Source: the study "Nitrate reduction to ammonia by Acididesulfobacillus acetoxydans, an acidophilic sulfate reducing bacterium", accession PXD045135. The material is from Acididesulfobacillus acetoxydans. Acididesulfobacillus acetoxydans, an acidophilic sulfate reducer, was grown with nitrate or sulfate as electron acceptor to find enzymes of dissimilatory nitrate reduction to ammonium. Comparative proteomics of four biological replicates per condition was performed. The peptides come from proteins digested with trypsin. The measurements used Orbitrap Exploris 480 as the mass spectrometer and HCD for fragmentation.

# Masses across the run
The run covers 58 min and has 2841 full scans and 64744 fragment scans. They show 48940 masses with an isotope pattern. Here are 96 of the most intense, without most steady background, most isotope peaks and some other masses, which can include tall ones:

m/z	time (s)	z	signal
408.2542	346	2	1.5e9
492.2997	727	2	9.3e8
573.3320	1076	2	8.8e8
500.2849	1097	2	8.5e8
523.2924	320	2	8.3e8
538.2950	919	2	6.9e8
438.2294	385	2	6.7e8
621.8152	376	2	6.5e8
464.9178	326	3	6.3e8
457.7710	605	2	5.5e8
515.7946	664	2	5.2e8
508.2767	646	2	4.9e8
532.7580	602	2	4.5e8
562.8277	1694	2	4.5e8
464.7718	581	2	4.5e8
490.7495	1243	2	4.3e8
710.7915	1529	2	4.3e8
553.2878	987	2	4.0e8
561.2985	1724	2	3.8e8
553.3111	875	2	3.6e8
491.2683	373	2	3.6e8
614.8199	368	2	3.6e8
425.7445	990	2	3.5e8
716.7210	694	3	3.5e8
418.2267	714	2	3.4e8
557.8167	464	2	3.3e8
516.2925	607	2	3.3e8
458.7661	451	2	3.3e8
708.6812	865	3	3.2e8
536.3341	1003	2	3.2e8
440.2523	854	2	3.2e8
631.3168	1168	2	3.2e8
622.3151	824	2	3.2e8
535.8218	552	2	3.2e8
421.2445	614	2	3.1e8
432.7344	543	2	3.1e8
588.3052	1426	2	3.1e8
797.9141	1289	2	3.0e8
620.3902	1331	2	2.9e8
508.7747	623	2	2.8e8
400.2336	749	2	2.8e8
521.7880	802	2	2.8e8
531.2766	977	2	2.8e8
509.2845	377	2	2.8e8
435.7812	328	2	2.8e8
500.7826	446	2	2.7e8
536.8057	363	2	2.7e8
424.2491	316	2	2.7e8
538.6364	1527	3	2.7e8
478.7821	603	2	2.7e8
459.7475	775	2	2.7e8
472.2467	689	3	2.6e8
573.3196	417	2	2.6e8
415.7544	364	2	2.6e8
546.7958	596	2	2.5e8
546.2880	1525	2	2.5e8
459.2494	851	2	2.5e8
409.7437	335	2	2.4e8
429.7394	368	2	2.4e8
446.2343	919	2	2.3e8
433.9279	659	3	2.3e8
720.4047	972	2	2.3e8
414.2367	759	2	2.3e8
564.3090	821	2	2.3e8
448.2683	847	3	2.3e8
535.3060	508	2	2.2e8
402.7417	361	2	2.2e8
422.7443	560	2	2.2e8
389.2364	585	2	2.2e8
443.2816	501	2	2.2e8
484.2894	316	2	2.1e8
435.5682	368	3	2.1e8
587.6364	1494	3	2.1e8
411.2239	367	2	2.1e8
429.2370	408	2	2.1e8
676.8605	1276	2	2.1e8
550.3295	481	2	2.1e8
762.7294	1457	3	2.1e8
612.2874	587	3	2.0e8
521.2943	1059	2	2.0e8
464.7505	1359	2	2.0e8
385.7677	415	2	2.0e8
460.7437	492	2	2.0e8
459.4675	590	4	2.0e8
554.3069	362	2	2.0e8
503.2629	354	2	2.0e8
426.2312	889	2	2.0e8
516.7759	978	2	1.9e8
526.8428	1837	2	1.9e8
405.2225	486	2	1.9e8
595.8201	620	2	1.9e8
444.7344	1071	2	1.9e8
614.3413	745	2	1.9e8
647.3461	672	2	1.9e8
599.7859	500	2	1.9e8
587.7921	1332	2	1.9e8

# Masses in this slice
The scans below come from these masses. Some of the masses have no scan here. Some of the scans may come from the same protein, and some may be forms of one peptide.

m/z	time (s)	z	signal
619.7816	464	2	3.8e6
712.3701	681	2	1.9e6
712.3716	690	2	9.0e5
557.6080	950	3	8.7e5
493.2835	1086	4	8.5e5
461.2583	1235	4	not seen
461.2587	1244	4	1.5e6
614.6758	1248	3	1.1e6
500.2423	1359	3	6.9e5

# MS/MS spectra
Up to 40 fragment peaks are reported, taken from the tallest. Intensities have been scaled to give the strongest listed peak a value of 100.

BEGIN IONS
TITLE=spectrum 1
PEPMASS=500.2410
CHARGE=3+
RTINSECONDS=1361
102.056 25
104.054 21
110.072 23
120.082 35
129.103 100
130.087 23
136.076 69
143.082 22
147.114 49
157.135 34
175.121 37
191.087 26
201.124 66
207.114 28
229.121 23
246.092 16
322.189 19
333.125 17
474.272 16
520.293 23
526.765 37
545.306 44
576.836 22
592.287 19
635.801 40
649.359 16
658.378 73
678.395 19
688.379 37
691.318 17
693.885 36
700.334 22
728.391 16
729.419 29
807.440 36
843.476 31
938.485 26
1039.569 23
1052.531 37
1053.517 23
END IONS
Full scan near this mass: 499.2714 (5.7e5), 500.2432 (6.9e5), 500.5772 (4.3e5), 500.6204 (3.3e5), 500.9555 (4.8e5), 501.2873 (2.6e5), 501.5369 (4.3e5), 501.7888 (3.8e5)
First choice: VESMNMEDKIFR (99%)
From: Transcription termination/antitermination protein NusG (nusG, A0A8S0W1Y4)
Matched peaks:
102.06: immonium E
104.05: immonium M
120.08: immonium F
175.12: y(1)
201.12: a(2)
229.12: b(2)
322.19: y(2)
333.13: internal-SMN
526.77: y(8)^2
592.29: y(9)^2
635.80: y(10)^2
678.40: y(5)
691.32: y(11)-18^2
700.33: y(11)^2
807.44: y(6)
938.49: y(7)
1052.53: y(8)

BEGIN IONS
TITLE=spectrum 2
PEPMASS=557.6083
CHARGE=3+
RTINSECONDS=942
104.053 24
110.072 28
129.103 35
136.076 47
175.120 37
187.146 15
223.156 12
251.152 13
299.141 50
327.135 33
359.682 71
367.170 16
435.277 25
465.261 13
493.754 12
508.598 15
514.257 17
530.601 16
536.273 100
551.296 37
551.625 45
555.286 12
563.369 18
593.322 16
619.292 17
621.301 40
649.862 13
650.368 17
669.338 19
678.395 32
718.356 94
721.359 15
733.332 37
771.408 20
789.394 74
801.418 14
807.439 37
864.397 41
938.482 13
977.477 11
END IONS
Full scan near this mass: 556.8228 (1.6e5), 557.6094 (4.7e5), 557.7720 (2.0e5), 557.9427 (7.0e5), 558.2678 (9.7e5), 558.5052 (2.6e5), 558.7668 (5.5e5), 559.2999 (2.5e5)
Relative to scan 1, this peptide measures about 172.10 Da heavier. Shared peaks include that scan's y(1), y(5), y(6) and y(7).
First choice: RVESM[+15.9949]NMEDKIFR (99%)
From: Transcription termination/antitermination protein NusG (nusG, A0A8S0W1Y4)
Matched peaks:
104.05: immonium M
175.12: y(1)
367.17: b(6)^2
435.28: y(3)
536.27: precursor-64^3
563.37: y(4)
619.29: b(5)
669.34: b(6)-64
678.40: y(5)
733.33: b(6)
807.44: y(6)
938.48: y(7)

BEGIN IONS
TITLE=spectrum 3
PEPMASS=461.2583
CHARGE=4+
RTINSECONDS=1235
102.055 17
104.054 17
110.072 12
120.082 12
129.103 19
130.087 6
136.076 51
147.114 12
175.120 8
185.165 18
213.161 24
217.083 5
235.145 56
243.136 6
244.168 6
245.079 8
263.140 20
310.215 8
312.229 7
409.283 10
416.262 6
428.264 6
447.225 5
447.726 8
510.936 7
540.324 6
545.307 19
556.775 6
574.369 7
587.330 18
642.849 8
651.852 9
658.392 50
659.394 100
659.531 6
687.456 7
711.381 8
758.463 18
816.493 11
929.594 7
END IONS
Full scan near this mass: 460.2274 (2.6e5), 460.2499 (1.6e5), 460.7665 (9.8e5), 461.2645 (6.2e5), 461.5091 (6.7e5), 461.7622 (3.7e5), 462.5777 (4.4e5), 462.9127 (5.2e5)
First choice: VLVPMEDEIEIKNGKK (99%)
From: Transcription termination/antitermination protein NusG (nusG, A0A8S0W1Y4)
Matched peaks:
102.06: immonium E
104.05: immonium M
129.10: y(1)-18
130.09: y(1)-17
147.11: y(1)
185.17: a(2)
213.16: b(2)
310.22: internal-LVP
312.23: b(3)
409.28: b(4)
428.26: y(4)-18
510.94: y(13)^3
540.32: b(5)
574.37: y(5)
587.33: y(10)^2
642.85: y(11)-18^2
651.85: y(11)^2
687.46: y(6)
816.49: y(7)
929.59: y(8)

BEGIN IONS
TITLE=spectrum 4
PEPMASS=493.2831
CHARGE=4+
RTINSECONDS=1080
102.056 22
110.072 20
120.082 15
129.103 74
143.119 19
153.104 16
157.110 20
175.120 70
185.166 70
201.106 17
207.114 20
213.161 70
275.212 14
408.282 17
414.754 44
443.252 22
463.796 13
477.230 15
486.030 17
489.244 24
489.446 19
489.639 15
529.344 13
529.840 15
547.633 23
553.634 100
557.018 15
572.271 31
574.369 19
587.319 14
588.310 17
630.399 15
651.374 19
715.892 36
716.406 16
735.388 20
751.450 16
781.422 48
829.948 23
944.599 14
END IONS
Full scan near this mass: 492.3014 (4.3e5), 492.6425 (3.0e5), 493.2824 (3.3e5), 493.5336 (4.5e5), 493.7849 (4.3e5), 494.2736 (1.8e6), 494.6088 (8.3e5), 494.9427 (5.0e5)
Relative to scan 3, this peptide measures about 128.10 Da heavier. The peaks in common include scan 3's b(2). Shifted by that mass, divided by the ion's charge: scan 3's y(1) to 275.21 (y(2) here), y(7) to 944.60 (y(8) here), y(10)^2 to 651.37 (y(11)^2 here), y(11)^2 to 715.89 (y(12)^2 here), y(13)^3 to 553.63 (y(14)^3 here).
First choice: VLVPMEDEIEIKNGKKK (99%)
From: Transcription termination/antitermination protein NusG (nusG, A0A8S0W1Y4)
Matched peaks:
102.06: immonium E
129.10: y(1)-18
185.17: a(2)
213.16: b(2)
275.21: y(2)
408.28: y(7)^2
463.80: y(8)-18^2
529.34: y(9)^2
553.63: y(14)^3
574.37: y(5)
651.37: y(11)^2
715.89: y(12)^2
781.42: y(13)^2
829.95: y(14)^2
944.60: y(8)

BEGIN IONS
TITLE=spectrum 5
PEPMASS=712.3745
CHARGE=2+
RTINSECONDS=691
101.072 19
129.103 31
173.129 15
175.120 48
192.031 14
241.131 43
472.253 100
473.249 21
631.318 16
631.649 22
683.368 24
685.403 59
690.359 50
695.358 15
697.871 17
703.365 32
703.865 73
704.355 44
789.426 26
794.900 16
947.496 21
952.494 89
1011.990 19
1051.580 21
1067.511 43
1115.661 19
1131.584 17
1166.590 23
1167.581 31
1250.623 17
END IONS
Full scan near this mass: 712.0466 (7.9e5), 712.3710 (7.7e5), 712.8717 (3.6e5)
First choice: TRVDYSVNQSVR (90%)
From: Transcription termination/antitermination protein NusG (nusG, A0A8S0W1Y4)
Matched peaks:
101.07: immonium Q
175.12: y(1)
241.13: b(2)-17
472.25: b(4)
703.37: precursor-18^2
703.87: precursor-17^2
789.43: y(7)
952.49: y(8)
1067.51: y(9)
1166.59: y(10)

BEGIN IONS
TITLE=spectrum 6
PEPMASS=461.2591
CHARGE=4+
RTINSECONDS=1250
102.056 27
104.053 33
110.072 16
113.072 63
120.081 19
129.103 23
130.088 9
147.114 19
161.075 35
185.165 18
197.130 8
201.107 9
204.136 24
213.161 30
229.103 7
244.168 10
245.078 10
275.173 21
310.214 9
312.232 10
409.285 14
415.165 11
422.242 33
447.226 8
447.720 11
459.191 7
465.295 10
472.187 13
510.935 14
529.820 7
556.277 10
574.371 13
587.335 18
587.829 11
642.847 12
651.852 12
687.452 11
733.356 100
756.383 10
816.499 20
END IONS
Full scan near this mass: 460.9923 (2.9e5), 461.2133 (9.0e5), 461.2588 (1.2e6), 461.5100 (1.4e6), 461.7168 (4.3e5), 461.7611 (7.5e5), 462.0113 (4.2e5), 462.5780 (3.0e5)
Same precursor as scan 3 and at about the same time. The peaks in common include scan 3's b(4), y(1), y(5), y(6), y(7), y(10)^2, y(11)^2 and y(13)^3.
First choice: VLVPMEDEIEIKNGKK (99%)
From: Transcription termination/antitermination protein NusG (nusG, A0A8S0W1Y4)
Matched peaks:
102.06: immonium E
104.05: immonium M
129.10: y(1)-18
130.09: y(1)-17
147.11: y(1)
185.17: a(2)
213.16: b(2)
310.21: internal-LVP
312.23: b(3)
409.29: b(4)
465.30: y(8)^2
510.94: y(13)^3
529.82: y(9)^2
574.37: y(5)
587.34: y(10)^2
642.85: y(11)-18^2
651.85: y(11)^2
687.45: y(6)
816.50: y(7)

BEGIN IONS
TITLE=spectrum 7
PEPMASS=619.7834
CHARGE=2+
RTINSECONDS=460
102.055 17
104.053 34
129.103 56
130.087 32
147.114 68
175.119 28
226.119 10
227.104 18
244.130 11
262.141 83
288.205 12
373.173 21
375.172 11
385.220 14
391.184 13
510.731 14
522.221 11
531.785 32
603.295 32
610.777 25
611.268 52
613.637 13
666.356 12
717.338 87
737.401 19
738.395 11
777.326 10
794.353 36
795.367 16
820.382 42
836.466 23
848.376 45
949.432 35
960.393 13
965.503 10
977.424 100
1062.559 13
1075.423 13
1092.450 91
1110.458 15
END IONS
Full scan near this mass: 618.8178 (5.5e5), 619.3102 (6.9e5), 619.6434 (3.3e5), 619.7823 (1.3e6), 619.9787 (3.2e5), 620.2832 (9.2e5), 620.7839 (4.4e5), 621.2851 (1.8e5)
First choice: RVESMNMEDK (99%)
From: Transcription termination/antitermination protein NusG (nusG, A0A8S0W1Y4)
Matched peaks:
102.06: immonium E
104.05: immonium M
129.10: y(1)-18
130.09: y(1)-17
147.11: y(1)
244.13: y(2)-18
262.14: y(2)
373.17: y(3)-18
385.22: b(3)
391.18: y(3)
522.22: y(4)
603.30: b(5)
610.78: precursor-18^2
611.27: precursor-17^2
717.34: b(6)
820.38: a(7)
848.38: b(7)
949.43: a(8)
960.39: b(8)-17
977.42: b(8)
1075.42: b(9)-17
1092.45: b(9)
Probable co-eluting peptide: QADREGHPEVAEAYKR/3 at m/z 619.31, with y(1) 175.12, y(5) 666.36, y(6) 737.40, b(7) 794.35, y(7) 836.47, y(8) 965.50, y(9) 1062.56

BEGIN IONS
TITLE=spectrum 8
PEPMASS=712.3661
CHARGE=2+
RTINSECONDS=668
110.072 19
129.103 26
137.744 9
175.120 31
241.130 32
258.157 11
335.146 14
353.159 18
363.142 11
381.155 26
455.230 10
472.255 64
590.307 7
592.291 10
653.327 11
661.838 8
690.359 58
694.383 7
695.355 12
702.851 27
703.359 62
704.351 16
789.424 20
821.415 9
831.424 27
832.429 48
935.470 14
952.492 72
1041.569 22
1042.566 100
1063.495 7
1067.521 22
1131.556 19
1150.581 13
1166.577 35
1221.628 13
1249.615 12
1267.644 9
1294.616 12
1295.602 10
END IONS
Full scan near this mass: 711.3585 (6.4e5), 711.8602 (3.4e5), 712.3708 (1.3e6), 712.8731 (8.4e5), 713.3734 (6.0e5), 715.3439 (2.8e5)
The same precursor as scan 5 and at about the same time. The peaks in common include that scan's b(4), y(1), y(7), y(8), y(9) and y(10).
First choice: TRVDYSVNQSVR (90%)
From: Transcription termination/antitermination protein NusG (nusG, A0A8S0W1Y4)
Matched peaks:
175.12: y(1)
241.13: b(2)-17
258.16: b(2)
353.16: b(6)-17^2
455.23: b(4)-17
472.26: b(4)
653.33: y(11)-17^2
661.84: y(11)^2
703.36: precursor-18^2
789.42: y(7)
821.42: b(7)
935.47: b(8)
952.49: y(8)
1067.52: y(9)
1166.58: y(10)
1221.63: a(11)
1249.62: b(11)

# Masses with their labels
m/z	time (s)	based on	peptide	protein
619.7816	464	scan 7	RVESMNMEDK	nusG
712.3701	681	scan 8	TRVDYSVNQSVR	nusG
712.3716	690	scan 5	TRVDYSVNQSVR	nusG
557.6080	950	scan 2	RVESM[+15.9949]NMEDKIFR	nusG
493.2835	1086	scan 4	VLVPMEDEIEIKNGKKK	nusG
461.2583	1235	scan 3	VLVPMEDEIEIKNGKK	nusG
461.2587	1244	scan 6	VLVPMEDEIEIKNGKK	nusG
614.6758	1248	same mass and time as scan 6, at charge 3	VLVPMEDEIEIKNGKK	nusG
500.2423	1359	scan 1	VESMNMEDKIFR	nusG

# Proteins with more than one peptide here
- Scans 1, 2, 3, 4, 5, 6, 7 and 8: 6 peptides of Transcription termination/antitermination protein NusG (nusG, A0A8S0W1Y4). These scans cover residues 25-54 and 117-128 of its 175 residues.